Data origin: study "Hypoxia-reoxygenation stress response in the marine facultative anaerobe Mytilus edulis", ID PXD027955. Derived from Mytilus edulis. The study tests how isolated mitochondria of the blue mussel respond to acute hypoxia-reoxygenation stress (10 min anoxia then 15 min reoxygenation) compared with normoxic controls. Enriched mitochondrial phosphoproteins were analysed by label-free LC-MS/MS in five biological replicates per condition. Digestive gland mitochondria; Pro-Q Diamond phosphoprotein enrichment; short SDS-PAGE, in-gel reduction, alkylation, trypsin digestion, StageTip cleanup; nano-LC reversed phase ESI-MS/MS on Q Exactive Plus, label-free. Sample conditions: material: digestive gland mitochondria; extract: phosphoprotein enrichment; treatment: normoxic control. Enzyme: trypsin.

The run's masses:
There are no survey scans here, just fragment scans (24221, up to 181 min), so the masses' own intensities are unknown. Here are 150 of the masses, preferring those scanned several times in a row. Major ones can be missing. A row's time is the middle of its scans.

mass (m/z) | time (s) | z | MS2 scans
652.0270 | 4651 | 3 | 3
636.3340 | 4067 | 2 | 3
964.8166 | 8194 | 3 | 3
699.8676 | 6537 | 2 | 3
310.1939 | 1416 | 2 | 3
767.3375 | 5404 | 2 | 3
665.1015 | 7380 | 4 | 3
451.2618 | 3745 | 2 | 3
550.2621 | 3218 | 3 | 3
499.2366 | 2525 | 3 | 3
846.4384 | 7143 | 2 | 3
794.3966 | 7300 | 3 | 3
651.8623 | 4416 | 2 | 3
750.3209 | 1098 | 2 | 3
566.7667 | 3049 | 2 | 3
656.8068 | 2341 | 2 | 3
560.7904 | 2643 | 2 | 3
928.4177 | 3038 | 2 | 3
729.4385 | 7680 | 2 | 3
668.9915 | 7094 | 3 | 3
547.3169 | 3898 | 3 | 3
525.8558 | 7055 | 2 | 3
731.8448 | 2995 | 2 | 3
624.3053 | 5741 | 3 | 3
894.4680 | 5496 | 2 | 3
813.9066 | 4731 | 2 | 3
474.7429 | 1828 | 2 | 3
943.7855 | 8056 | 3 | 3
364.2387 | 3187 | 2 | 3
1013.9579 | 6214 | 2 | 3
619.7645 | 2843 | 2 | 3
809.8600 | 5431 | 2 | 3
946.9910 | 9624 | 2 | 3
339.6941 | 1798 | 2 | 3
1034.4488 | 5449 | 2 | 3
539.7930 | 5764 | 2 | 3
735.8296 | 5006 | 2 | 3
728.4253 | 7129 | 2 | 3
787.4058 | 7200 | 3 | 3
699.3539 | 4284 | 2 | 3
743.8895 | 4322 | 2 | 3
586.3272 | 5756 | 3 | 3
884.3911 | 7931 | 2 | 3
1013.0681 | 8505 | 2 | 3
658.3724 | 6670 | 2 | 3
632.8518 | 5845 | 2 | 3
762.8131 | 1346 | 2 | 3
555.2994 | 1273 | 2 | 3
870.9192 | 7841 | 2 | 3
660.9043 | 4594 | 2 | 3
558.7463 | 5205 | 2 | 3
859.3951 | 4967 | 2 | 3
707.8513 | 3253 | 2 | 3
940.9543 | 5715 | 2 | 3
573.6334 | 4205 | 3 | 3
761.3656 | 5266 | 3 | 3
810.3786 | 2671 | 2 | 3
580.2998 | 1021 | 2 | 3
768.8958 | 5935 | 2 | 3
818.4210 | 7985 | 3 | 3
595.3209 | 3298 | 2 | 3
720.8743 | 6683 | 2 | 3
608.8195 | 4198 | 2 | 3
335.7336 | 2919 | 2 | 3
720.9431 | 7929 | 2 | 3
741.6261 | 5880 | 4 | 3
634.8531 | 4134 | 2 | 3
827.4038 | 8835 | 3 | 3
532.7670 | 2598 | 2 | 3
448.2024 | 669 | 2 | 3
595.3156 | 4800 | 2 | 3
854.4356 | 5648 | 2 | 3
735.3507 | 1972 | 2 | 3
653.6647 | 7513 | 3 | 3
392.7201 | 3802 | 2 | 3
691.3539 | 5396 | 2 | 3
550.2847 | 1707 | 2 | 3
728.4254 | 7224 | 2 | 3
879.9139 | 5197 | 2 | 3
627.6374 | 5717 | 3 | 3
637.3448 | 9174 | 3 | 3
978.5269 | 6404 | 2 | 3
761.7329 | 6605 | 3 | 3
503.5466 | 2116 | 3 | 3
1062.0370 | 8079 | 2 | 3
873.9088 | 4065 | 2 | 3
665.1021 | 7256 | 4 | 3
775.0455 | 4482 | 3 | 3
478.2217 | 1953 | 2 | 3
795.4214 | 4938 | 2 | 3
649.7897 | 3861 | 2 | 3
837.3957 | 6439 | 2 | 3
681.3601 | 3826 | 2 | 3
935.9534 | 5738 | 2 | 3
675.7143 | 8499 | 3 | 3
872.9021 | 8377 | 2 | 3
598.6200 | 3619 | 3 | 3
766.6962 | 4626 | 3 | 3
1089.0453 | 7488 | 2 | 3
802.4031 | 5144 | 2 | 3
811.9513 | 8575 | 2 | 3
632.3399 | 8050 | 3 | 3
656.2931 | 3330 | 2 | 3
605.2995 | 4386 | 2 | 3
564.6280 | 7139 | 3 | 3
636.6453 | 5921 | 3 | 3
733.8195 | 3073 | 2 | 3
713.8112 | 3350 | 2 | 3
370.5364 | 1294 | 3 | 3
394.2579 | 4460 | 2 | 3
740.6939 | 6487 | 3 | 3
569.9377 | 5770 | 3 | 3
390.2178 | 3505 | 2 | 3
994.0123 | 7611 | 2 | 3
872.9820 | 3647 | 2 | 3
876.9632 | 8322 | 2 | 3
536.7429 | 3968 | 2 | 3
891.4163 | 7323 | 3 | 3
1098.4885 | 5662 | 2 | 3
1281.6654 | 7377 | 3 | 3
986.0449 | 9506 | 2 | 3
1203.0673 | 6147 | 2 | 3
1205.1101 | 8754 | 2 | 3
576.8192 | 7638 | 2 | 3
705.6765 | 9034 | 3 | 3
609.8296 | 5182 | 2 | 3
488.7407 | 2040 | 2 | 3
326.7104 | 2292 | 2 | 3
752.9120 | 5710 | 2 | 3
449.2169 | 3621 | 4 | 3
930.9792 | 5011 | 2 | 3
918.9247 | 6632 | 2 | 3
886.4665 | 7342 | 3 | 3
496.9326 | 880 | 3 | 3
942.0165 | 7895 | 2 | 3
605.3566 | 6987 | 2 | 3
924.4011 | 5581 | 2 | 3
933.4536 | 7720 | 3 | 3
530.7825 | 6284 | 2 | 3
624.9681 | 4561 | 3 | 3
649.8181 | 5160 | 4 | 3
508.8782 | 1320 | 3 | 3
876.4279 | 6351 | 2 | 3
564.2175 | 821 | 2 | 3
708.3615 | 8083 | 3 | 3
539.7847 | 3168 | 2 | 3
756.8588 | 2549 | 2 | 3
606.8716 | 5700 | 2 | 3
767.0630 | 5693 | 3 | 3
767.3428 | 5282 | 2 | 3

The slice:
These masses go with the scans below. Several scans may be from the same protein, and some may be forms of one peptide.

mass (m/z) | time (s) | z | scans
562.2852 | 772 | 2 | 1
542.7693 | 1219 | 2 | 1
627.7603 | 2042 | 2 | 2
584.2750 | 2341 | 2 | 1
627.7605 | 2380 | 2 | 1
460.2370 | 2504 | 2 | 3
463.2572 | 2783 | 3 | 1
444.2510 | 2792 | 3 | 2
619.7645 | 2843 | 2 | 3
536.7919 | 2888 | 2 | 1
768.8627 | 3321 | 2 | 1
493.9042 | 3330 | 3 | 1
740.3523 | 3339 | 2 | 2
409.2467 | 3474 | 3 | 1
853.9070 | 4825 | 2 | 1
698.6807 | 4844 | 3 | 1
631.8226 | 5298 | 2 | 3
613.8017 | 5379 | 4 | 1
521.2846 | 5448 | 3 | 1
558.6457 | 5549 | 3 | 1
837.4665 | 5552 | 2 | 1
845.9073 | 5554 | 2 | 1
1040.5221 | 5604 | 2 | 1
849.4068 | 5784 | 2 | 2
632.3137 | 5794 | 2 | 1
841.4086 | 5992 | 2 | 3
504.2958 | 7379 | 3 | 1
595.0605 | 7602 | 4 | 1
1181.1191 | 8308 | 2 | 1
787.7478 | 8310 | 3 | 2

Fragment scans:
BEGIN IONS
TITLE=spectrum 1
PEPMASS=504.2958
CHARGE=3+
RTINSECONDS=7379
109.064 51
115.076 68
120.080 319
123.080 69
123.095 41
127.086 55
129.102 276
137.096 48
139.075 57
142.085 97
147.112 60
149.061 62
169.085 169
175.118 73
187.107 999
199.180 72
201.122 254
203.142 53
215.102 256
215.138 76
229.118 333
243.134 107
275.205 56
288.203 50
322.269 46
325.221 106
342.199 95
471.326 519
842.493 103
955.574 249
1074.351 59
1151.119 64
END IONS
Candidate: DVVELLEEIPVKK
ID confidence: firm
Protein: Peptidase M60 domain-containing protein (MEDL_24030, A0A8S3RKI2)
Peak labels: 147.112 y1 | 275.205 y2 | 471.326 y4 | 842.493 y7 | 955.574 y8 | 215.102 b2 | 129.102 y1-H2O | 187.107 a2 | 201.122 internal VE-CO | 215.138 internal EL-CO | 229.118 internal VE | 243.134 internal EL | 325.221 internal PVK | 342.199 internal VEL

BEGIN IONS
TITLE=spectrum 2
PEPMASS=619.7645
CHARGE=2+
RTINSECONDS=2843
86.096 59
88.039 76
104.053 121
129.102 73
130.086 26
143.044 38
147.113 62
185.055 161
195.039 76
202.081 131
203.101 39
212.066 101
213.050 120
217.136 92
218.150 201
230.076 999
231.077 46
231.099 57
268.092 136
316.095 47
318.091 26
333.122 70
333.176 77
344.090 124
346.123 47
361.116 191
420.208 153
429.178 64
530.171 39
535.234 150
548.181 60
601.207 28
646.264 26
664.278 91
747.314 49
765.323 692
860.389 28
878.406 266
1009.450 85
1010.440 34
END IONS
Candidate: DNMITEDSDAK
ID confidence: firm
Protein: ATP synthase subunit alpha (MEDL_55948, A0A8S3UNN8)
Peak labels: 147.113 y1 | 218.150 y2 | 333.176 y3 | 420.208 y4 | 535.234 y5 | 664.278 y6 | 765.323 y7 | 878.406 y8 | 1009.450 y9 | 230.076 b2 | 361.116 b3 | 129.102 y1-H2O | 130.086 y1-NH3 | 646.264 y6-H2O | 747.314 y7-H2O | 860.389 y8-H2O | 212.066 b2-H2O | 213.050 b2-NH3 | 344.090 b3-NH3 | 88.039 a1 | 202.081 a2 | 333.122 a3 | 203.101 internal TE-CO | 231.099 internal TE | 318.091 internal DSD | 346.123 internal TED | 86.096 imm L/I | 104.053 imm M

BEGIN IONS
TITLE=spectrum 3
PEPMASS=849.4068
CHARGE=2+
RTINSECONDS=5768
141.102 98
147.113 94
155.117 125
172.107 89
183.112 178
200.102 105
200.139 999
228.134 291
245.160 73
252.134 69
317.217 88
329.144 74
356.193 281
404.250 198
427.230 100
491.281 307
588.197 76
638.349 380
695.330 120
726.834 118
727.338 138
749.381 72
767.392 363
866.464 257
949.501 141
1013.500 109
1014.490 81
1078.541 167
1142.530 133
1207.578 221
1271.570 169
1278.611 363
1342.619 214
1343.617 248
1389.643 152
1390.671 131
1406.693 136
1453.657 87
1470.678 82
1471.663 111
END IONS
Candidate: NIQAEEM[Oxidation]VEFSSGLK
ID confidence: firm
Protein: ATP synthase subunit alpha (MEDL_55948, A0A8S3UNN8)
Peak labels: 147.113 y1 | 317.217 y3 | 404.250 y4 | 491.281 y5 | 638.349 y6 | 767.392 y7 | 866.464 y8 | 1013.500 y9 | 1142.530 y10 | 1271.570 y11 | 1342.619 y12 | 1470.678 y13 | 228.134 b2 | 356.193 b3 | 427.230 b4 | 749.381 y7-H2O | 949.501 y9-CH4SO | 1078.541 y10-CH4SO | 1207.578 y11-CH4SO | 1278.611 y12-CH4SO | 1453.657 y13-NH3 | 726.834 y13-H2O 2+ | 200.139 a2 | 172.107 internal QA-CO | 200.102 internal QA | 329.144 internal QAE | 727.338 y13-H2O 2+ isotope | 1343.617 y12 isotope

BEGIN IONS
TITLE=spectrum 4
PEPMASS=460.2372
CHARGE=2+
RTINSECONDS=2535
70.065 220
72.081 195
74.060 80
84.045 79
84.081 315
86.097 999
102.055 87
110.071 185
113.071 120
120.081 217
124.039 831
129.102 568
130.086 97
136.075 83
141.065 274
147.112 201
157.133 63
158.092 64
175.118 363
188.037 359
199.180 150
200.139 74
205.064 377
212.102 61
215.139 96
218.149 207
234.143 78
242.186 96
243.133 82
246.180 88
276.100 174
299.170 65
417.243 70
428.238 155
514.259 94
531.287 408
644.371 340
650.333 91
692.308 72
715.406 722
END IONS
Candidate: GM[Oxidation]ALNLER
ID confidence: firm
Protein: ATP synthase subunit alpha (MEDL_55948, A0A8S3UNN8)
Peak labels: 175.118 y1 | 417.243 y3 | 531.287 y4 | 644.371 y5 | 715.406 y6 | 205.064 b2 | 276.100 b3 | 158.092 y1-NH3 | 514.259 y4-NH3 | 141.065 b2-CH4SO | 212.102 b3-CH4SO | 428.238 p-CH4SO 2+ | 215.139 internal LE-CO | 243.133 internal LE | 299.170 internal ALN | 84.045 imm E-H2O | 86.097 imm L/I | 102.055 imm E

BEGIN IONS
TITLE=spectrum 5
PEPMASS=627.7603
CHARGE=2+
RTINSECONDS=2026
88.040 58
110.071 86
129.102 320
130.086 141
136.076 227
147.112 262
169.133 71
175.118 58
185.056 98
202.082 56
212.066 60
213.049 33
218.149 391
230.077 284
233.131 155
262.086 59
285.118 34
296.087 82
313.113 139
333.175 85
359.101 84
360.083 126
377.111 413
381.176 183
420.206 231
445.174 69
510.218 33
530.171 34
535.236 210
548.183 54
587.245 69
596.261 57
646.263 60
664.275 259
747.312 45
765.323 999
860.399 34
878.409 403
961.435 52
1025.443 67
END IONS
Compared with scan 2, the neutral mass is about 15.99 Da heavier. Shared peaks include scan 2's y1, y2, y3, y4, y5, y6, y7 and y8. Shifted by that mass: scan 2's b3 to 377.111, y9 to 1025.443.
Candidate: DNM[Oxidation]ITEDSDAK
ID confidence: firm
Protein: ATP synthase subunit alpha (MEDL_55948, A0A8S3UNN8)
Peak labels: 147.112 y1 | 218.149 y2 | 333.175 y3 | 420.206 y4 | 535.236 y5 | 664.275 y6 | 765.323 y7 | 878.409 y8 | 1025.443 y9 | 230.077 b2 | 377.111 b3 | 129.102 y1-H2O | 130.086 y1-NH3 | 646.263 y6-H2O | 747.312 y7-H2O | 860.399 y8-H2O | 212.066 b2-H2O | 213.049 b2-NH3 | 313.113 b3-CH4SO | 359.101 b3-H2O | 360.083 b3-NH3 | 88.040 a1 | 202.082 a2 | 262.086 internal NM[Oxidation]

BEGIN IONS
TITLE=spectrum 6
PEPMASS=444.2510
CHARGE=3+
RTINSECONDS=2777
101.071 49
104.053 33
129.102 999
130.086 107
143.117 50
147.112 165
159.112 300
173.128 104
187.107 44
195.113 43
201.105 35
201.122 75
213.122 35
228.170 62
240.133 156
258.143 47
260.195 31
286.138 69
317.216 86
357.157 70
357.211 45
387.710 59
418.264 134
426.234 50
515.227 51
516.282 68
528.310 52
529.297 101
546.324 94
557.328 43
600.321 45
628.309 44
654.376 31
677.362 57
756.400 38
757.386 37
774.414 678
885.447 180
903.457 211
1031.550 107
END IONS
Candidate: ISVKEPMQTGIK
ID confidence: firm
Protein: ATP synthase subunit alpha (MEDL_55948, A0A8S3UNN8)
Peak labels: 147.112 y1 | 260.195 y2 | 317.216 y3 | 159.112 y3 2+ | 418.264 y4 | 546.324 y5 | 677.362 y6 | 774.414 y7 | 387.710 y7 2+ | 903.457 y8 | 1031.550 y9 | 516.282 y9 2+ | 201.122 b2 | 557.328 b5 | 654.376 b6 | 129.102 y1-H2O | 130.086 y1-NH3 | 528.310 y5-H2O | 529.297 y5-NH3 | 756.400 y7-H2O | 757.386 y7-NH3 | 885.447 y8-H2O | 600.321 y11-H2O 2+ | 173.128 a2 | 187.107 internal SV | 228.170 internal VK | 240.133 internal KE-H2O | 258.143 internal KE | 357.157 internal PMQ | 357.211 internal VKE | 515.227 internal PMQTG | 628.309 internal PMQTGI | 101.071 imm Q | 104.053 imm M

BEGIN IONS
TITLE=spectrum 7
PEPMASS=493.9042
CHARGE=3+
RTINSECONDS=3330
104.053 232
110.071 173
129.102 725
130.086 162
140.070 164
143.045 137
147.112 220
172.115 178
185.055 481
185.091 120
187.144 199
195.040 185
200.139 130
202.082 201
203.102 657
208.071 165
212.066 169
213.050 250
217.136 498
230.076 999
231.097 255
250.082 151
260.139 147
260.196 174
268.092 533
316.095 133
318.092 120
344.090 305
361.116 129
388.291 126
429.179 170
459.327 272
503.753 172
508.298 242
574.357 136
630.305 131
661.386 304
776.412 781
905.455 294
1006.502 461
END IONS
Against scan 2, the neutral mass is about 241.18 Da heavier. Recurring here: scan 2's b2, b3 and y1. Moved by the same mass: scan 2's y2 to 459.327 (y4 here), y3 to 574.357 (y5 here), y4 to 661.386 (y6 here), y5 to 776.412 (y7 here), y6 to 905.455 (y8 here).
Candidate: DNMITEDSDAKLK
ID confidence: firm
Protein: ATP synthase subunit alpha (MEDL_55948, A0A8S3UNN8)
Peak labels: 147.112 y1 | 260.196 y2 | 388.291 y3 | 459.327 y4 | 574.357 y5 | 661.386 y6 | 776.412 y7 | 905.455 y8 | 1006.502 y9 | 503.753 y9 2+ | 230.076 b2 | 361.116 b3 | 129.102 y1-H2O | 130.086 y1-NH3 | 212.066 b2-H2O | 213.050 b2-NH3 | 344.090 b3-NH3 | 202.082 a2 | 200.139 internal AK | 203.102 internal TE-CO | 231.097 internal TE | 318.092 internal DSD | 104.053 imm M

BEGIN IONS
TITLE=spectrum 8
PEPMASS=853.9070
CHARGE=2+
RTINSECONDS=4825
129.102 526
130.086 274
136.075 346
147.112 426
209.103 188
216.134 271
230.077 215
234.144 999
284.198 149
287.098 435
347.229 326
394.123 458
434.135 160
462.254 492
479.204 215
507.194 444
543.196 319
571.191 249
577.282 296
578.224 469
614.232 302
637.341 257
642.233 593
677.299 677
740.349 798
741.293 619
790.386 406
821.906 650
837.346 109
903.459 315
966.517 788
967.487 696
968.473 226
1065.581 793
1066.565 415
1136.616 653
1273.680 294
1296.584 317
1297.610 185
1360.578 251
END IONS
Candidate: DNGM[Oxidation]HAVIIYDDLSK
ID confidence: firm
Protein: ATP synthase subunit alpha (MEDL_55948, A0A8S3UNN8)
Peak labels: 147.112 y1 | 234.144 y2 | 347.229 y3 | 462.254 y4 | 577.282 y5 | 740.349 y6 | 966.517 y8 | 1065.581 y9 | 1136.616 y10 | 1273.680 y11 | 637.341 y11 2+ | 230.077 b2 | 287.098 b3 | 434.135 b4 | 571.191 b5 | 642.233 b6 | 741.293 b7 | 1360.578 b12 | 129.102 y1-H2O | 130.086 y1-NH3 | 216.134 y2-H2O | 507.194 b5-CH4SO | 677.299 b7-CH4SO | 790.386 b8-CH4SO | 1296.584 b12-CH4SO | 543.196 a5 | 614.232 a6 | 821.906 p-CH4SO 2+ | 209.103 internal HA | 284.198 internal AVI | 394.123 internal YDD | 136.075 imm Y

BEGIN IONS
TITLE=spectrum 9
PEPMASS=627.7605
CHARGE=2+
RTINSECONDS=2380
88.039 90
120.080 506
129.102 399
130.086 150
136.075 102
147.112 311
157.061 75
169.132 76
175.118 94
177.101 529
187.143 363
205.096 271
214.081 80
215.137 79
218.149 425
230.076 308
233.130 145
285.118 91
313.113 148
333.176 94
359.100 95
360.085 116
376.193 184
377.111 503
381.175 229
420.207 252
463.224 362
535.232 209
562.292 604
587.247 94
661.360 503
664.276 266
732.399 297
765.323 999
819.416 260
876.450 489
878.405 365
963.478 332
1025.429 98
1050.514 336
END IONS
Same precursor as scan 5, but 6 min later. Recurring here: that scan's y1, y2, y3, y4, y5, y6, y7 and y8.
Candidate: DNM[Oxidation]ITEDSDAK
ID confidence: firm
Protein: ATP synthase subunit alpha (MEDL_55948, A0A8S3UNN8)
Peak labels: 147.112 y1 | 218.149 y2 | 333.176 y3 | 420.207 y4 | 535.232 y5 | 664.276 y6 | 765.323 y7 | 878.405 y8 | 230.076 b2 | 377.111 b3 | 129.102 y1-H2O | 130.086 y1-NH3 | 313.113 b3-CH4SO | 359.100 b3-H2O | 360.085 b3-NH3 | 88.039 a1

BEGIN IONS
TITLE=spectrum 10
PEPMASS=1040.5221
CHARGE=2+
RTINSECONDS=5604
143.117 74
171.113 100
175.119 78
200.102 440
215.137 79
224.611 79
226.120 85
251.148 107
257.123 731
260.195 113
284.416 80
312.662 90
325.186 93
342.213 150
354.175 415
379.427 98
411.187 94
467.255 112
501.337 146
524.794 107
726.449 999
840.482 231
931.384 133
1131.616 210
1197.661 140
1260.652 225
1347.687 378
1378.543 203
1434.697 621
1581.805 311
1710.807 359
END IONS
Candidate: AQGIEFSSEYQNPQQILK
ID confidence: firm
Protein: Wiskott-Aldrich syndrome protein family member (MEDL_65504, A0A8S3VA01)
Peak labels: 260.195 y2 | 501.337 y4 | 726.449 y6 | 840.482 y7 | 1131.616 y9 | 1260.652 y10 | 1347.687 y11 | 1434.697 y12 | 1581.805 y13 | 1710.807 y14 | 200.102 b2 | 257.123 b3 | 143.117 internal GI-CO | 171.113 internal GI | 226.120 internal PQ | 354.175 internal PQQ

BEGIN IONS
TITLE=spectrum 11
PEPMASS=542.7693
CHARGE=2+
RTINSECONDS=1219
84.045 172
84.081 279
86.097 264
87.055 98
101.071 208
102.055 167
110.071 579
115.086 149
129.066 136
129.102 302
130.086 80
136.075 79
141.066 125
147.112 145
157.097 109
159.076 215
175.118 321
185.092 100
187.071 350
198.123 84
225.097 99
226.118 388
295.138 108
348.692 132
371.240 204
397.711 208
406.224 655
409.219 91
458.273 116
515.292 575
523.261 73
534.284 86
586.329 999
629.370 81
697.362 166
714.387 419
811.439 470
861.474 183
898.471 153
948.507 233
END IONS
Candidate: GESPQAGSPVR
ID confidence: good
Protein: Wiskott-Aldrich syndrome protein family member (MEDL_65504, A0A8S3VA01)
Peak labels: 175.118 y1 | 371.240 y3 | 458.273 y4 | 515.292 y5 | 586.329 y6 | 714.387 y7 | 811.439 y8 | 406.224 y8 2+ | 898.471 y9 | 187.071 b2 | 697.362 y7-NH3 | 348.692 y7-H2O 2+ | 397.711 y8-NH3 2+ | 159.076 a2 | 129.066 internal AG | 157.097 internal SP-CO | 185.092 internal SP | 198.123 internal PQ-CO | 226.118 internal PQ | 84.045 imm E-H2O | 101.071 imm Q | 102.055 imm E

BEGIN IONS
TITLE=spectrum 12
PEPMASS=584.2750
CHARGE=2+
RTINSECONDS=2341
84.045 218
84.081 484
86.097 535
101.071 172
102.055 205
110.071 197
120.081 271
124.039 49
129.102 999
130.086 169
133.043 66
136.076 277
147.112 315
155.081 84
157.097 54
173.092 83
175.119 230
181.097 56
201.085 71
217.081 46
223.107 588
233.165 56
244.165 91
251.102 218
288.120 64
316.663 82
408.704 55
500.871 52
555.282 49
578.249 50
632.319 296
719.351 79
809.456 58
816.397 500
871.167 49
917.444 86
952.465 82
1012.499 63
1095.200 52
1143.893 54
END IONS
Candidate: SYTPSPQMTR
ID confidence: firm
Protein: Wiskott-Aldrich syndrome protein family member (MEDL_65504, A0A8S3VA01)
Peak labels: 175.119 y1 | 632.319 y5 | 316.663 y5 2+ | 719.351 y6 | 816.397 y7 | 408.704 y7 2+ | 917.444 y8 | 251.102 b2 | 223.107 a2 | 84.045 imm Q-NH3 | 101.071 imm Q | 136.076 imm Y

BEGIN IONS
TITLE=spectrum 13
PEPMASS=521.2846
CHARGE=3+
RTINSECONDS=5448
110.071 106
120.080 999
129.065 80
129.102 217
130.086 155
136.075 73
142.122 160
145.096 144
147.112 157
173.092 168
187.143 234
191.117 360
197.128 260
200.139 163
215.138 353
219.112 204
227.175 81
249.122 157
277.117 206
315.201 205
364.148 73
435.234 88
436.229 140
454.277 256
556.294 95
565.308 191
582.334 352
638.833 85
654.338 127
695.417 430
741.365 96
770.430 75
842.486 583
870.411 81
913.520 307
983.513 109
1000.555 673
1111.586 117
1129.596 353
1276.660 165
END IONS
Candidate: ITAFESAFLQH[Carbamidomethyl]IK
ID confidence: fair
Protein: ATP synthase subunit alpha (MEDL_55948, A0A8S3UNN8), if the peptide is right
Peak labels: 147.112 y1 | 454.277 y3 | 582.334 y4 | 695.417 y5 | 842.486 y6 | 913.520 y7 | 1000.555 y8 | 1129.596 y9 | 1276.660 y10 | 638.833 y10 2+ | 215.138 b2 | 129.102 y1-H2O | 130.086 y1-NH3 | 1111.586 y9-H2O | 556.294 y9-H2O 2+ | 197.128 b2-H2O | 187.143 a2 | 145.096 internal TA-CO | 173.092 internal TA | 191.117 internal AF-CO | 219.112 internal AF | 249.122 internal FE-CO | 277.117 internal FE | 364.148 internal FES | 436.229 internal LQH[Carbamidomethyl] | 110.071 imm H | 120.080 imm F

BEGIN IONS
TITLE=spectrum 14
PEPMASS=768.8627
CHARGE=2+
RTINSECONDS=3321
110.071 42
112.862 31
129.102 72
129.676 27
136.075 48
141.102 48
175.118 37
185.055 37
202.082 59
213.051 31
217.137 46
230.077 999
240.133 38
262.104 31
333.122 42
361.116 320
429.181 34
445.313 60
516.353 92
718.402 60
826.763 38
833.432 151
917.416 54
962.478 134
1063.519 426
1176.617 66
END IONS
Relative to scan 7, the neutral mass is about 57.02 Da heavier. Shared peaks include that scan's b2 and b3. Moved by the same mass: that scan's y3 to 445.313, y4 to 516.353, y6 to 718.402, y7 to 833.432, y8 to 962.478.
Candidate: DNMITEDSDAK[Carbamidomethyl]LK
ID confidence: fair
Protein: ATP synthase subunit alpha (MEDL_55948, A0A8S3UNN8), if the peptide is right
Peak labels: 445.313 y3 | 516.353 y4 | 718.402 y6 | 833.432 y7 | 962.478 y8 | 1063.519 y9 | 1176.617 y10 | 230.077 b2 | 361.116 b3 | 129.102 y1-H2O | 213.051 b2-NH3 | 202.082 a2 | 333.122 a3

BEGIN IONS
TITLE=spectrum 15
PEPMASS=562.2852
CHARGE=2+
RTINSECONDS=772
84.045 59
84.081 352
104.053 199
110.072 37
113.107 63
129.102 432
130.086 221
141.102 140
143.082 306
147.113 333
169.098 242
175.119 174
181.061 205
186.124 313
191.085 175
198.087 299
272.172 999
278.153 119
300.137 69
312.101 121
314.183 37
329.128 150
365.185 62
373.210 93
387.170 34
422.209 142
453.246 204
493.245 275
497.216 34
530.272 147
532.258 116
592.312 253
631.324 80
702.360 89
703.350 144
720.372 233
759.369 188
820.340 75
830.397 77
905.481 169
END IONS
Candidate: SMK[Carbamidomethyl]QVAGSMK
ID confidence: good
Protein: ATP synthase subunit alpha (MEDL_55948, A0A8S3UNN8)
Peak labels: 147.113 y1 | 278.153 y2 | 365.185 y3 | 422.209 y4 | 493.245 y5 | 592.312 y6 | 720.372 y7 | 905.481 y8 | 453.246 y8 2+ | 532.258 b4 | 631.324 b5 | 702.360 b6 | 129.102 y1-H2O | 130.086 y1-NH3 | 703.350 y7-NH3 | 387.170 b3-NH3 | 191.085 a2 | 314.183 internal K[Carbamidomethyl]Q | 84.045 imm Q-NH3 | 84.081 imm K-NH3 | 104.053 imm M

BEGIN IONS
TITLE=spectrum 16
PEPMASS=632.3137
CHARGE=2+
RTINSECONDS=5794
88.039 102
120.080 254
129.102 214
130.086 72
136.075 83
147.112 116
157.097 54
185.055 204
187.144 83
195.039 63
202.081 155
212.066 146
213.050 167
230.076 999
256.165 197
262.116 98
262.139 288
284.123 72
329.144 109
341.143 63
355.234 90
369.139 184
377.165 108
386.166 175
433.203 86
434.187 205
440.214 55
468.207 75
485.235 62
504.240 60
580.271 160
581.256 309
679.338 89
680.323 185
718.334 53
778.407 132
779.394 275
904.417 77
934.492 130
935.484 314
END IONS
Candidate: DNVGVVVFGN[Deamidated]DK
ID confidence: firm
Protein: ATP synthase subunit alpha (MEDL_55948, A0A8S3UNN8)
Peak labels: 147.112 y1 | 262.139 y2 | 377.165 y3 | 434.187 y4 | 581.256 y5 | 680.323 y6 | 779.394 y7 | 935.484 y9 | 230.076 b2 | 329.144 b3 | 386.166 b4 | 485.235 b5 | 129.102 y1-H2O | 130.086 y1-NH3 | 212.066 b2-H2O | 213.050 b2-NH3 | 369.139 b4-NH3 | 468.207 b5-NH3 | 88.039 a1 | 202.081 a2 | 157.097 internal VG | 256.165 internal VGV | 355.234 internal VGVV | 120.080 imm F

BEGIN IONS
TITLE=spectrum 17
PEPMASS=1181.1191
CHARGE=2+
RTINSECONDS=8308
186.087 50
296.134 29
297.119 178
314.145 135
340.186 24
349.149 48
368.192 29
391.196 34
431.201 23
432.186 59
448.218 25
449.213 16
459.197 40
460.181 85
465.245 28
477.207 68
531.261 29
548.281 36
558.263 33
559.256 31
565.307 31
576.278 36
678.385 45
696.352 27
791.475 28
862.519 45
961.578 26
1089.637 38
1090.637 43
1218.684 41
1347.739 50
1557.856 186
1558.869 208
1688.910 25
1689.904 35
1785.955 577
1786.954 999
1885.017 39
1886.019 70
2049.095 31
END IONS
Candidate: QGQYVPMPIEEQVAIIYAGVR
ID confidence: firm
Protein: ATP synthase subunit alpha (MEDL_55948, A0A8S3UNN8)
Peak labels: 565.307 y5 | 678.385 y6 | 791.475 y7 | 862.519 y8 | 961.578 y9 | 1089.637 y10 | 1218.684 y11 | 1347.739 y12 | 1557.856 y14 | 1688.910 y15 | 1785.955 y16 | 1885.017 y17 | 186.087 b2 | 314.145 b3 | 477.207 b4 | 576.278 b5 | 548.281 y5-NH3 | 296.134 b3-H2O | 297.119 b3-NH3 | 459.197 b4-H2O | 460.181 b4-NH3 | 558.263 b5-H2O | 559.256 b5-NH3 | 449.213 a4 | 340.186 internal PIE | 349.149 internal GQY | 391.196 internal QYV | 448.218 internal GQYV | 696.352 internal PIEEQV | 1090.637 y10 isotope | 1558.869 y14 isotope | 1689.904 y15 isotope | 1786.954 y16 isotope | 1886.019 y17 isotope

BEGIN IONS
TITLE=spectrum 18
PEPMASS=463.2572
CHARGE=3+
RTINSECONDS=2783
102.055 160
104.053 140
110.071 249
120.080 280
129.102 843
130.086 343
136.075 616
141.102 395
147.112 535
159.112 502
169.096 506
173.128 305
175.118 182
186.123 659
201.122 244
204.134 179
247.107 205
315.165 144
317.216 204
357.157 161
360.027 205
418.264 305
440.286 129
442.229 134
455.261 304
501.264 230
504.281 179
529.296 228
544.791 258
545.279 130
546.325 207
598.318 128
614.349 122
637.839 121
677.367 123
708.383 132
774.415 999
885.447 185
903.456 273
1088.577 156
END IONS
Against scan 6, this peptide measures about 57.02 Da heavier. The peaks in common include scan 6's y1, y3, y3 2+, y4, y5, y6, y7 and y8. Moved by the same mass, divided by the ion's charge: scan 6's b5 to 614.349, y9 to 1088.577, y9 2+ to 544.791.
Candidate: ISVK[Carbamidomethyl]EPMQTGIK
ID confidence: good
Protein: ATP synthase subunit alpha (MEDL_55948, A0A8S3UNN8)
Peak labels: 147.112 y1 | 317.216 y3 | 159.112 y3 2+ | 418.264 y4 | 546.325 y5 | 677.367 y6 | 774.415 y7 | 903.456 y8 | 1088.577 y9 | 544.791 y9 2+ | 637.839 y11 2+ | 201.122 b2 | 614.349 b5 | 129.102 y1-H2O | 130.086 y1-NH3 | 529.296 y5-NH3 | 885.447 y8-H2O | 173.128 a2 | 315.165 internal K[Carbamidomethyl]E | 357.157 internal PMQ | 501.264 internal SVK[Carbamidomethyl]E | 102.055 imm E | 104.053 imm M

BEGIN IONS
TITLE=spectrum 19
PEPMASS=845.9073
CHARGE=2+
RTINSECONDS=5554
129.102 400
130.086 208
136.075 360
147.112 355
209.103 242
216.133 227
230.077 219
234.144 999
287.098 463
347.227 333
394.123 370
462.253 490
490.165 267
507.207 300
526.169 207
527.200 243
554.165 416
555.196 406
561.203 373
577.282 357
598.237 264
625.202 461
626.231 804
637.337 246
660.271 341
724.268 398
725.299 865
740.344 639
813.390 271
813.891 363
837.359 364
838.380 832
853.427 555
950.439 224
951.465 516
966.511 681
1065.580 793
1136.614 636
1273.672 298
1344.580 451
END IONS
Relative to scan 8, the neutral mass is about 16.00 Da lighter. The peaks in common include that scan's y4, y5, y6, y8, y9, y10, y11 and y11 2+. Shifted by that mass: that scan's b5 to 555.196, b6 to 626.231, b7 to 725.299, b12 to 1344.580.
Candidate: DNGMHAVIIYDDLSK
ID confidence: firm
Protein: ATP synthase subunit alpha (MEDL_55948, A0A8S3UNN8)
Peak labels: 147.112 y1 | 234.144 y2 | 347.227 y3 | 462.253 y4 | 577.282 y5 | 740.344 y6 | 853.427 y7 | 966.511 y8 | 1065.580 y9 | 1136.614 y10 | 1273.672 y11 | 637.337 y11 2+ | 230.077 b2 | 287.098 b3 | 555.196 b5 | 626.231 b6 | 725.299 b7 | 838.380 b8 | 951.465 b9 | 1344.580 b12 | 129.102 y1-H2O | 130.086 y1-NH3 | 216.133 y2-H2O | 527.200 a5 | 598.237 a6 | 209.103 internal HA | 394.123 internal YDD | 507.207 internal IYDD | 136.075 imm Y

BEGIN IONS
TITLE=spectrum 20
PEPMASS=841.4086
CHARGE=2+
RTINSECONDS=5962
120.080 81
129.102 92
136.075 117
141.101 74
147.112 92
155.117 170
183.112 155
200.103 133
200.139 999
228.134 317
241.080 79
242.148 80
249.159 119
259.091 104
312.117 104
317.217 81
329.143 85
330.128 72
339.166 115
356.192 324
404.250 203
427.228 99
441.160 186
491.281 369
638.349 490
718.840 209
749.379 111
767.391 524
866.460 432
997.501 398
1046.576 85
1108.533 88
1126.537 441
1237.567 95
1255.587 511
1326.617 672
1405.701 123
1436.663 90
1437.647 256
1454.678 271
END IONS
Compared with scan 3, this peptide measures about 16.00 Da lighter. Shared peaks include scan 3's b4, y1, y3, y4, y5, y6, y7 and y8. Shifted by that mass: scan 3's y9 to 997.501, y10 to 1126.537, y11 to 1255.587, y12 to 1326.617, y13 to 1454.678.
Candidate: NIQAEEMVEFSSGLK
ID confidence: firm
Protein: ATP synthase subunit alpha (MEDL_55948, A0A8S3UNN8)
Peak labels: 147.112 y1 | 317.217 y3 | 404.250 y4 | 491.281 y5 | 638.349 y6 | 767.391 y7 | 866.460 y8 | 997.501 y9 | 1126.537 y10 | 1255.587 y11 | 1326.617 y12 | 1454.678 y13 | 228.134 b2 | 356.192 b3 | 427.228 b4 | 129.102 y1-H2O | 749.379 y7-H2O | 1108.533 y10-H2O | 1237.567 y11-H2O | 1436.663 y13-H2O | 1437.647 y13-NH3 | 718.840 y13-H2O 2+ | 339.166 b3-NH3 | 200.139 a2 | 200.103 internal QA | 241.080 internal EE-H2O | 242.148 internal IQ | 259.091 internal EE | 312.117 internal AEE-H2O | 329.143 internal QAE | 330.128 internal AEE | 120.080 imm F

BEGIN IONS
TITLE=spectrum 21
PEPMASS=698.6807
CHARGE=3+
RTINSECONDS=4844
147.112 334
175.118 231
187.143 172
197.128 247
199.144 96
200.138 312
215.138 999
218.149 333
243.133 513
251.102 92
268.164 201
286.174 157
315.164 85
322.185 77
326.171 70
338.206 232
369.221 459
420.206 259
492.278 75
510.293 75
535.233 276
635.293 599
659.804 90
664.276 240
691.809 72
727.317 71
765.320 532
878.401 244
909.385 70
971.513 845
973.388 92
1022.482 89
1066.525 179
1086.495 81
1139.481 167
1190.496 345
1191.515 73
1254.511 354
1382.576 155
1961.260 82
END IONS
Relative to scan 9, the neutral mass is about 839.51 Da heavier. Recurring here: that scan's y1, y2, y4, y5, y6, y7 and y8.
Candidate: ELLATIAKDNM[Oxidation]ITEDSDAK
ID confidence: firm
Protein: ATP synthase subunit alpha (MEDL_55948, A0A8S3UNN8)
Peak labels: 147.112 y1 | 218.149 y2 | 420.206 y4 | 535.233 y5 | 664.276 y6 | 765.320 y7 | 878.401 y8 | 1139.481 y10 | 1254.511 y11 | 691.809 y12 2+ | 727.317 y13 2+ | 243.133 b2 | 200.138 y2-H2O | 315.164 y3-H2O | 659.804 y12-CH4SO 2+ | 338.206 b3-H2O | 510.293 b5-H2O | 215.138 a2 | 268.164 internal LAT-H2O | 286.174 internal LAT

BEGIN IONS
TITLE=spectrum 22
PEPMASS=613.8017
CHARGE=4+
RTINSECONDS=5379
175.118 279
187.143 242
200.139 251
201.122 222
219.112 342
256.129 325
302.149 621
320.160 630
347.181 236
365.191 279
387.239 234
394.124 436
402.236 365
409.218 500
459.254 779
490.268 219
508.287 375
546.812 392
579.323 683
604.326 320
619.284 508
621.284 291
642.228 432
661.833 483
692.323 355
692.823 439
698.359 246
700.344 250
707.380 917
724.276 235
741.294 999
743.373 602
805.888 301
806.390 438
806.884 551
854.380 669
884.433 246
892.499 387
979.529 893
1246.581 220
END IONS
Against scan 8, the neutral mass is about 745.38 Da heavier. The peaks in common include that scan's b6 and b7. Shifted by that mass: that scan's y1 to 892.499 (y7 here), y2 to 979.529 (y8 here).
Candidate: DNGM[Oxidation]HAVIIYDDLSK[Carbamidomethyl]QAVAYR
ID confidence: good
Protein: ATP synthase subunit alpha (MEDL_55948, A0A8S3UNN8)
Peak labels: 175.118 y1 | 409.218 y3 | 508.287 y4 | 579.323 y5 | 707.380 y6 | 892.499 y7 | 979.529 y8 | 490.268 y8 2+ | 546.812 y9 2+ | 604.326 y10 2+ | 661.833 y11 2+ | 743.373 y12 2+ | 642.228 b6 | 741.294 b7 | 854.380 b8 | 724.276 b7-NH3 | 201.122 internal LS | 394.124 internal YDD

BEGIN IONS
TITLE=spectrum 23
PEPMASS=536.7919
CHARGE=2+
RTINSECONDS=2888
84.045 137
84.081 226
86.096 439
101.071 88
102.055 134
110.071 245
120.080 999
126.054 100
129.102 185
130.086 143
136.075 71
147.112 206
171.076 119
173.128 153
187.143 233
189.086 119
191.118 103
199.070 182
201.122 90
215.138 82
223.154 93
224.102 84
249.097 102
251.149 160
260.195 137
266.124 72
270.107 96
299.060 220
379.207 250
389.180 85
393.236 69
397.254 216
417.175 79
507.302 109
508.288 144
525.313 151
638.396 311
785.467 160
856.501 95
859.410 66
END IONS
Candidate: ESAFLQHIK
ID confidence: firm
Protein: ATP synthase subunit alpha (MEDL_55948, A0A8S3UNN8)
Peak labels: 147.112 y1 | 260.195 y2 | 397.254 y3 | 525.313 y4 | 638.396 y5 | 785.467 y6 | 393.236 y6 2+ | 856.501 y7 | 129.102 y1-H2O | 130.086 y1-NH3 | 507.302 y4-H2O | 508.288 y4-NH3 | 199.070 b2-H2O | 270.107 b3-H2O | 417.175 b4-H2O | 102.055 a1 | 189.086 a2 | 223.154 internal HI-CO | 251.149 internal HI | 266.124 internal QH | 379.207 internal LQH | 84.045 imm E-H2O | 84.081 imm K-NH3 | 86.096 imm L/I | 101.071 imm Q | 110.071 imm H | 120.080 imm F

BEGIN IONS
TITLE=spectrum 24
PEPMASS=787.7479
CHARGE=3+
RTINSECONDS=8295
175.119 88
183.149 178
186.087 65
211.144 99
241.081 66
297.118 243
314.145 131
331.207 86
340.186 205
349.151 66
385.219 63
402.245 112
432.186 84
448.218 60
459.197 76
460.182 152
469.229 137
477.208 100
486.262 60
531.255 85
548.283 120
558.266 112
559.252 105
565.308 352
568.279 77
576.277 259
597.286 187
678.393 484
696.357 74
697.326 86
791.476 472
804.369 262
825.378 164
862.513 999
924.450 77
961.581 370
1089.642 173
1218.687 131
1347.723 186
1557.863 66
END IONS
Same neutral mass as scan 17, in a different charge state and at about the same time. The peaks in common include scan 17's y6, y7, y8, y9, y10, y11, y12 and y14.
Candidate: QGQYVPMPIEEQVAIIYAGVR
ID confidence: firm
Protein: ATP synthase subunit alpha (MEDL_55948, A0A8S3UNN8)
Peak labels: 175.119 y1 | 331.207 y3 | 402.245 y4 | 565.308 y5 | 678.393 y6 | 791.476 y7 | 862.513 y8 | 961.581 y9 | 1089.642 y10 | 1218.687 y11 | 1347.723 y12 | 1557.863 y14 | 186.087 b2 | 314.145 b3 | 477.208 b4 | 576.277 b5 | 804.369 b7 | 385.219 y4-NH3 | 548.283 y5-NH3 | 297.118 b3-NH3 | 459.197 b4-H2O | 460.182 b4-NH3 | 558.266 b5-H2O | 559.252 b5-NH3 | 183.149 internal PI-CO | 211.144 internal PI | 340.186 internal PIE | 349.151 internal GQY | 448.218 internal GQYV | 469.229 internal PIEE | 568.279 internal PMPIE | 597.286 internal PIEEQ | 696.357 internal PIEEQV | 697.326 internal PMPIEE

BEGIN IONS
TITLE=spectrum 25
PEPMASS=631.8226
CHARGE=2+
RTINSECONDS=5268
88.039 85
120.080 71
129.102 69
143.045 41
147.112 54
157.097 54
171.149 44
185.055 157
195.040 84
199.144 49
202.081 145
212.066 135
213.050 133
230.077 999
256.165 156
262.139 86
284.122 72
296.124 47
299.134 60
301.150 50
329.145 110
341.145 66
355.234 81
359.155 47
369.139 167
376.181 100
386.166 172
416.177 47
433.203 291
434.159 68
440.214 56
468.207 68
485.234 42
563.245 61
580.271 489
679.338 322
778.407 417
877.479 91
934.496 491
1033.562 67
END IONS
Relative to scan 16, the neutral mass is about 0.98 Da lighter. Shared peaks include that scan's b2, b3, b4, b5, y1 and y2. Moved by the same mass: that scan's y3 to 376.181, y4 to 433.203, y5 to 580.271, y6 to 679.338, y7 to 778.407.
Candidate: DNVGVVVFGNDK
ID confidence: firm
Protein: ATP synthase subunit alpha (MEDL_55948, A0A8S3UNN8)
Peak labels: 147.112 y1 | 262.139 y2 | 376.181 y3 | 433.203 y4 | 580.271 y5 | 679.338 y6 | 778.407 y7 | 877.479 y8 | 934.496 y9 | 1033.562 y10 | 230.077 b2 | 329.145 b3 | 386.166 b4 | 485.234 b5 | 129.102 y1-H2O | 359.155 y3-NH3 | 416.177 y4-NH3 | 563.245 y5-NH3 | 212.066 b2-H2O | 213.050 b2-NH3 | 369.139 b4-NH3 | 468.207 b5-NH3 | 88.039 a1 | 202.081 a2 | 301.150 a3 | 157.097 internal VG | 171.149 internal VV-CO | 199.144 internal VV | 256.165 internal VGV | 355.234 internal VGVV | 120.080 imm F

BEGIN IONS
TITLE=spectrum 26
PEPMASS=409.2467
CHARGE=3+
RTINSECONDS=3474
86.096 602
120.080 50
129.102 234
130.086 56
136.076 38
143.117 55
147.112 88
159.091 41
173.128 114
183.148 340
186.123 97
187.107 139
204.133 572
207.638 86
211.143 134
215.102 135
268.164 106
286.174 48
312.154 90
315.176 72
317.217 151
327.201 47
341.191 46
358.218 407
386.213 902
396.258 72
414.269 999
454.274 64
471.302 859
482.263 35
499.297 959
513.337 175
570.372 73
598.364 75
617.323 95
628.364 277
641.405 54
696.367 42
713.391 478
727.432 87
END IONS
Candidate: RTGAIVDVPIGK
ID confidence: firm
Protein: ATP synthase subunit alpha (MEDL_55948, A0A8S3UNN8)
Peak labels: 147.112 y1 | 204.133 y2 | 317.217 y3 | 414.269 y4 | 207.638 y4 2+ | 513.337 y5 | 628.364 y6 | 727.432 y7 | 315.176 b3 | 386.213 b4 | 499.297 b5 | 598.364 b6 | 713.391 b7 | 129.102 y1-H2O | 130.086 y1-NH3 | 186.123 y2-H2O | 187.107 y2-NH3 | 396.258 y4-H2O | 696.367 b7-NH3 | 358.218 a4 | 471.302 a5 | 570.372 a6 | 183.148 internal PI-CO | 211.143 internal PI | 215.102 internal VD | 268.164 internal PIG | 312.154 internal DVP | 86.096 imm L/I

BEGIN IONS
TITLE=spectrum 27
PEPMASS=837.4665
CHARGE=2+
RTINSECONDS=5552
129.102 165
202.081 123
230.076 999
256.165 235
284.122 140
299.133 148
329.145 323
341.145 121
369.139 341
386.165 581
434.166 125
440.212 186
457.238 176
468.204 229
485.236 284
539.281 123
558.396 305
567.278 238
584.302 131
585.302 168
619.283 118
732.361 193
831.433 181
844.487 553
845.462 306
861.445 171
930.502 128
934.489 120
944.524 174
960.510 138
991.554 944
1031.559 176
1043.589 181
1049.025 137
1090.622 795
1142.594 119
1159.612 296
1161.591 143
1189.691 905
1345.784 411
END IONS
Against scan 25, the neutral mass is about 411.29 Da heavier. Recurring here: that scan's b2, b3, b4 and b5. Shifted by that mass: that scan's y1 to 558.396 (y4 here), y4 to 844.487 (y7 here), y5 to 991.554 (y8 here), y6 to 1090.622 (y9 here), y7 to 1189.691 (y10 here).
Candidate: DNVGVVVFGNDK[Carbamidomethyl]LIK
ID confidence: fair
Protein: ATP synthase subunit alpha (MEDL_55948, A0A8S3UNN8), if the peptide is right
Peak labels: 558.396 y4 | 844.487 y7 | 991.554 y8 | 1090.622 y9 | 1189.691 y10 | 1345.784 y12 | 230.076 b2 | 329.145 b3 | 386.165 b4 | 485.236 b5 | 584.302 b6 | 129.102 y1-H2O | 369.139 b4-NH3 | 468.204 b5-NH3 | 567.278 b6-NH3 | 202.081 a2 | 457.238 a5 | 256.165 internal VGV | 434.166 internal FGND

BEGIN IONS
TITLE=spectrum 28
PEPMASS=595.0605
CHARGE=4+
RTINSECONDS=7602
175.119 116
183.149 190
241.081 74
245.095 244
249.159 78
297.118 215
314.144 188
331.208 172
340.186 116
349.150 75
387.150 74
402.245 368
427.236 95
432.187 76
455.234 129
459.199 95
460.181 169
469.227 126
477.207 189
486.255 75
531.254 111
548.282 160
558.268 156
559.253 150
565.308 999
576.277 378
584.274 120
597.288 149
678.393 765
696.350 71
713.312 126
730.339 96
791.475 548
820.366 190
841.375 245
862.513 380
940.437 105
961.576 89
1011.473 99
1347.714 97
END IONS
Compared with scan 17, this peptide measures about 15.99 Da heavier. Shared peaks include scan 17's b4, b5, y5, y6, y7, y8, y9 and y12.
Candidate: QGQYVPM[Oxidation]PIEEQVAIIYAGVR
ID confidence: firm
Protein: ATP synthase subunit alpha (MEDL_55948, A0A8S3UNN8)
Peak labels: 175.119 y1 | 331.208 y3 | 402.245 y4 | 565.308 y5 | 678.393 y6 | 791.475 y7 | 862.513 y8 | 961.576 y9 | 1347.714 y12 | 314.144 b3 | 477.207 b4 | 576.277 b5 | 820.366 b7 | 548.282 y5-NH3 | 297.118 b3-NH3 | 459.199 b4-H2O | 460.181 b4-NH3 | 558.268 b5-H2O | 559.253 b5-NH3 | 245.095 internal PM[Oxidation] | 340.186 internal PIE | 349.150 internal GQY | 387.150 internal EEQ | 455.234 internal PM[Oxidation]PI | 469.227 internal PIEE | 584.274 internal PM[Oxidation]PIE | 597.288 internal PIEEQ | 696.350 internal PIEEQV | 713.312 internal PM[Oxidation]PIEE

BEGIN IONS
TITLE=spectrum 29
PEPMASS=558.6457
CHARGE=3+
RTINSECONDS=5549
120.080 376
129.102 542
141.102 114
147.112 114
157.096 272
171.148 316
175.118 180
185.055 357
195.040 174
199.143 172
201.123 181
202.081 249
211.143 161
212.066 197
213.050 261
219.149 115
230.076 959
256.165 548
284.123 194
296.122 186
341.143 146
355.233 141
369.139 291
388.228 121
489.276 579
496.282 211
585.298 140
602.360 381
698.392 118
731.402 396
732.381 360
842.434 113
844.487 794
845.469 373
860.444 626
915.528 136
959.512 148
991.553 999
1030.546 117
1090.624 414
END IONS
Candidate: DNVGVVVFGNDK[Carbamidomethyl]LIK
ID confidence: tentative
Protein: ATP synthase subunit alpha (MEDL_55948, A0A8S3UNN8), if the peptide is right
Peak labels: 147.112 y1 | 844.487 y7 | 991.553 y8 | 496.282 y8 2+ | 1090.624 y9 | 230.076 b2 | 129.102 y1-H2O | 212.066 b2-H2O | 213.050 b2-NH3 | 369.139 b4-NH3 | 202.081 a2 | 256.165 internal VGV | 355.233 internal VGVV | 120.080 imm F

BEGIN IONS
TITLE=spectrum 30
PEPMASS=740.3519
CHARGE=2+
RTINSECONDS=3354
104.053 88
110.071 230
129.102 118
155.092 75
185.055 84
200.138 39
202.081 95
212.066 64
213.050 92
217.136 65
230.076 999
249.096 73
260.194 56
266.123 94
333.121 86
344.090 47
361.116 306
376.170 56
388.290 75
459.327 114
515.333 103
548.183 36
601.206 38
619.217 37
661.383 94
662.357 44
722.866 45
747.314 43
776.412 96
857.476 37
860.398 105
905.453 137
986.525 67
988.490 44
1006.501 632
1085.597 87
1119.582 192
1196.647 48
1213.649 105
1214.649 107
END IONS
Same neutral mass as scan 7, at another charge and at about the same time. The peaks in common include scan 7's b3, y2, y3, y4, y6, y7, y8 and y9.
Candidate: DNMITEDSDAKLK
ID confidence: firm
Protein: ATP synthase subunit alpha (MEDL_55948, A0A8S3UNN8)
Peak labels: 260.194 y2 | 388.290 y3 | 459.327 y4 | 661.383 y6 | 776.412 y7 | 905.453 y8 | 1006.501 y9 | 1119.582 y10 | 230.076 b2 | 361.116 b3 | 129.102 y1-H2O | 988.490 y9-H2O | 212.066 b2-H2O | 213.050 b2-NH3 | 344.090 b3-NH3 | 202.081 a2 | 333.121 a3 | 200.138 internal AK | 104.053 imm M

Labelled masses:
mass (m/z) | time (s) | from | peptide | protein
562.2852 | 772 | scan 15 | SMK[Carbamidomethyl]QVAGSMK | ATP synthase subunit alpha (A0A8S3UNN8)
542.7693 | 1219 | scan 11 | GESPQAGSPVR | Wiskott-Aldrich syndrome protein family member (A0A8S3VA01)
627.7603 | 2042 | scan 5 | DNM[Oxidation]ITEDSDAK | ATP synthase subunit alpha (A0A8S3UNN8)
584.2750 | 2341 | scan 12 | SYTPSPQMTR | Wiskott-Aldrich syndrome protein family member (A0A8S3VA01)
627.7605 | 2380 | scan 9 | DNM[Oxidation]ITEDSDAK | ATP synthase subunit alpha (A0A8S3UNN8)
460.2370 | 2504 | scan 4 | GM[Oxidation]ALNLER | ATP synthase subunit alpha (A0A8S3UNN8)
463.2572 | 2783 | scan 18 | ISVK[Carbamidomethyl]EPMQTGIK | ATP synthase subunit alpha (A0A8S3UNN8)
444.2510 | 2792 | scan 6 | ISVKEPMQTGIK | ATP synthase subunit alpha (A0A8S3UNN8)
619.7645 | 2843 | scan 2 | DNMITEDSDAK | ATP synthase subunit alpha (A0A8S3UNN8)
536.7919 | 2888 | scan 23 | ESAFLQHIK | ATP synthase subunit alpha (A0A8S3UNN8)
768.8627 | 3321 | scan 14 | DNMITEDSDAK[Carbamidomethyl]LK (uncertain) | ATP synthase subunit alpha (A0A8S3UNN8), if the peptide is right
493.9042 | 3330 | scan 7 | DNMITEDSDAKLK | ATP synthase subunit alpha (A0A8S3UNN8)
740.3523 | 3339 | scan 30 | DNMITEDSDAKLK | ATP synthase subunit alpha (A0A8S3UNN8)
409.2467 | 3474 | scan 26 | RTGAIVDVPIGK | ATP synthase subunit alpha (A0A8S3UNN8)
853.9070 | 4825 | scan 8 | DNGM[Oxidation]HAVIIYDDLSK | ATP synthase subunit alpha (A0A8S3UNN8)
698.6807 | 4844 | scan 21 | ELLATIAKDNM[Oxidation]ITEDSDAK | ATP synthase subunit alpha (A0A8S3UNN8)
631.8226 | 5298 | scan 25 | DNVGVVVFGNDK | ATP synthase subunit alpha (A0A8S3UNN8)
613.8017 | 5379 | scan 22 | DNGM[Oxidation]HAVIIYDDLSK[Carbamidomethyl]QAVAYR | ATP synthase subunit alpha (A0A8S3UNN8)
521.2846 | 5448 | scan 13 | ITAFESAFLQH[Carbamidomethyl]IK (uncertain) | ATP synthase subunit alpha (A0A8S3UNN8), if the peptide is right
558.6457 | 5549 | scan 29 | DNVGVVVFGNDK[Carbamidomethyl]LIK (only a guess) | ATP synthase subunit alpha (A0A8S3UNN8), if the peptide is right
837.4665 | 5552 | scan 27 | DNVGVVVFGNDK[Carbamidomethyl]LIK (uncertain) | ATP synthase subunit alpha (A0A8S3UNN8), if the peptide is right
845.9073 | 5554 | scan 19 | DNGMHAVIIYDDLSK | ATP synthase subunit alpha (A0A8S3UNN8)
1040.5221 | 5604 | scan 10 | AQGIEFSSEYQNPQQILK | Wiskott-Aldrich syndrome protein family member (A0A8S3VA01)
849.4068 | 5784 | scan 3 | NIQAEEM[Oxidation]VEFSSGLK | ATP synthase subunit alpha (A0A8S3UNN8)
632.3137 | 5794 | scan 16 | DNVGVVVFGN[Deamidated]DK | ATP synthase subunit alpha (A0A8S3UNN8)
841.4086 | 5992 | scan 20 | NIQAEEMVEFSSGLK | ATP synthase subunit alpha (A0A8S3UNN8)
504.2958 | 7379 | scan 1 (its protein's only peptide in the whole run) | DVVELLEEIPVKK | Peptidase M60 domain-containing protein (A0A8S3RKI2) (rests on one peptide)
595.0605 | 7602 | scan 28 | QGQYVPM[Oxidation]PIEEQVAIIYAGVR | ATP synthase subunit alpha (A0A8S3UNN8)
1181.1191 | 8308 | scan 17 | QGQYVPMPIEEQVAIIYAGVR | ATP synthase subunit alpha (A0A8S3UNN8)
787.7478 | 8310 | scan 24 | QGQYVPMPIEEQVAIIYAGVR | ATP synthase subunit alpha (A0A8S3UNN8)

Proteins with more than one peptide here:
- Scans 2, 3, 4, 5, 6, 7, 8, 9, 15, 16, 17, 18, 19, 20, 21, 22, 23, 24, 25, 26, 28 and 30: 13 peptides of ATP synthase subunit alpha (MEDL_55948, A0A8S3UNN8). These scans cover residues 88-122, 132-143, 182-193, 301-321, 424-433, 472-492, 507-515 and 520-540 of its 552 residues. Scans 13, 14, 27 and 29 may belong here too.
- Scans 10, 11 and 12: 3 peptides of Wiskott-Aldrich syndrome protein family member (MEDL_65504, A0A8S3VA01). These scans cover residues 187-204, 356-365 and 375-385 of its 568 residues.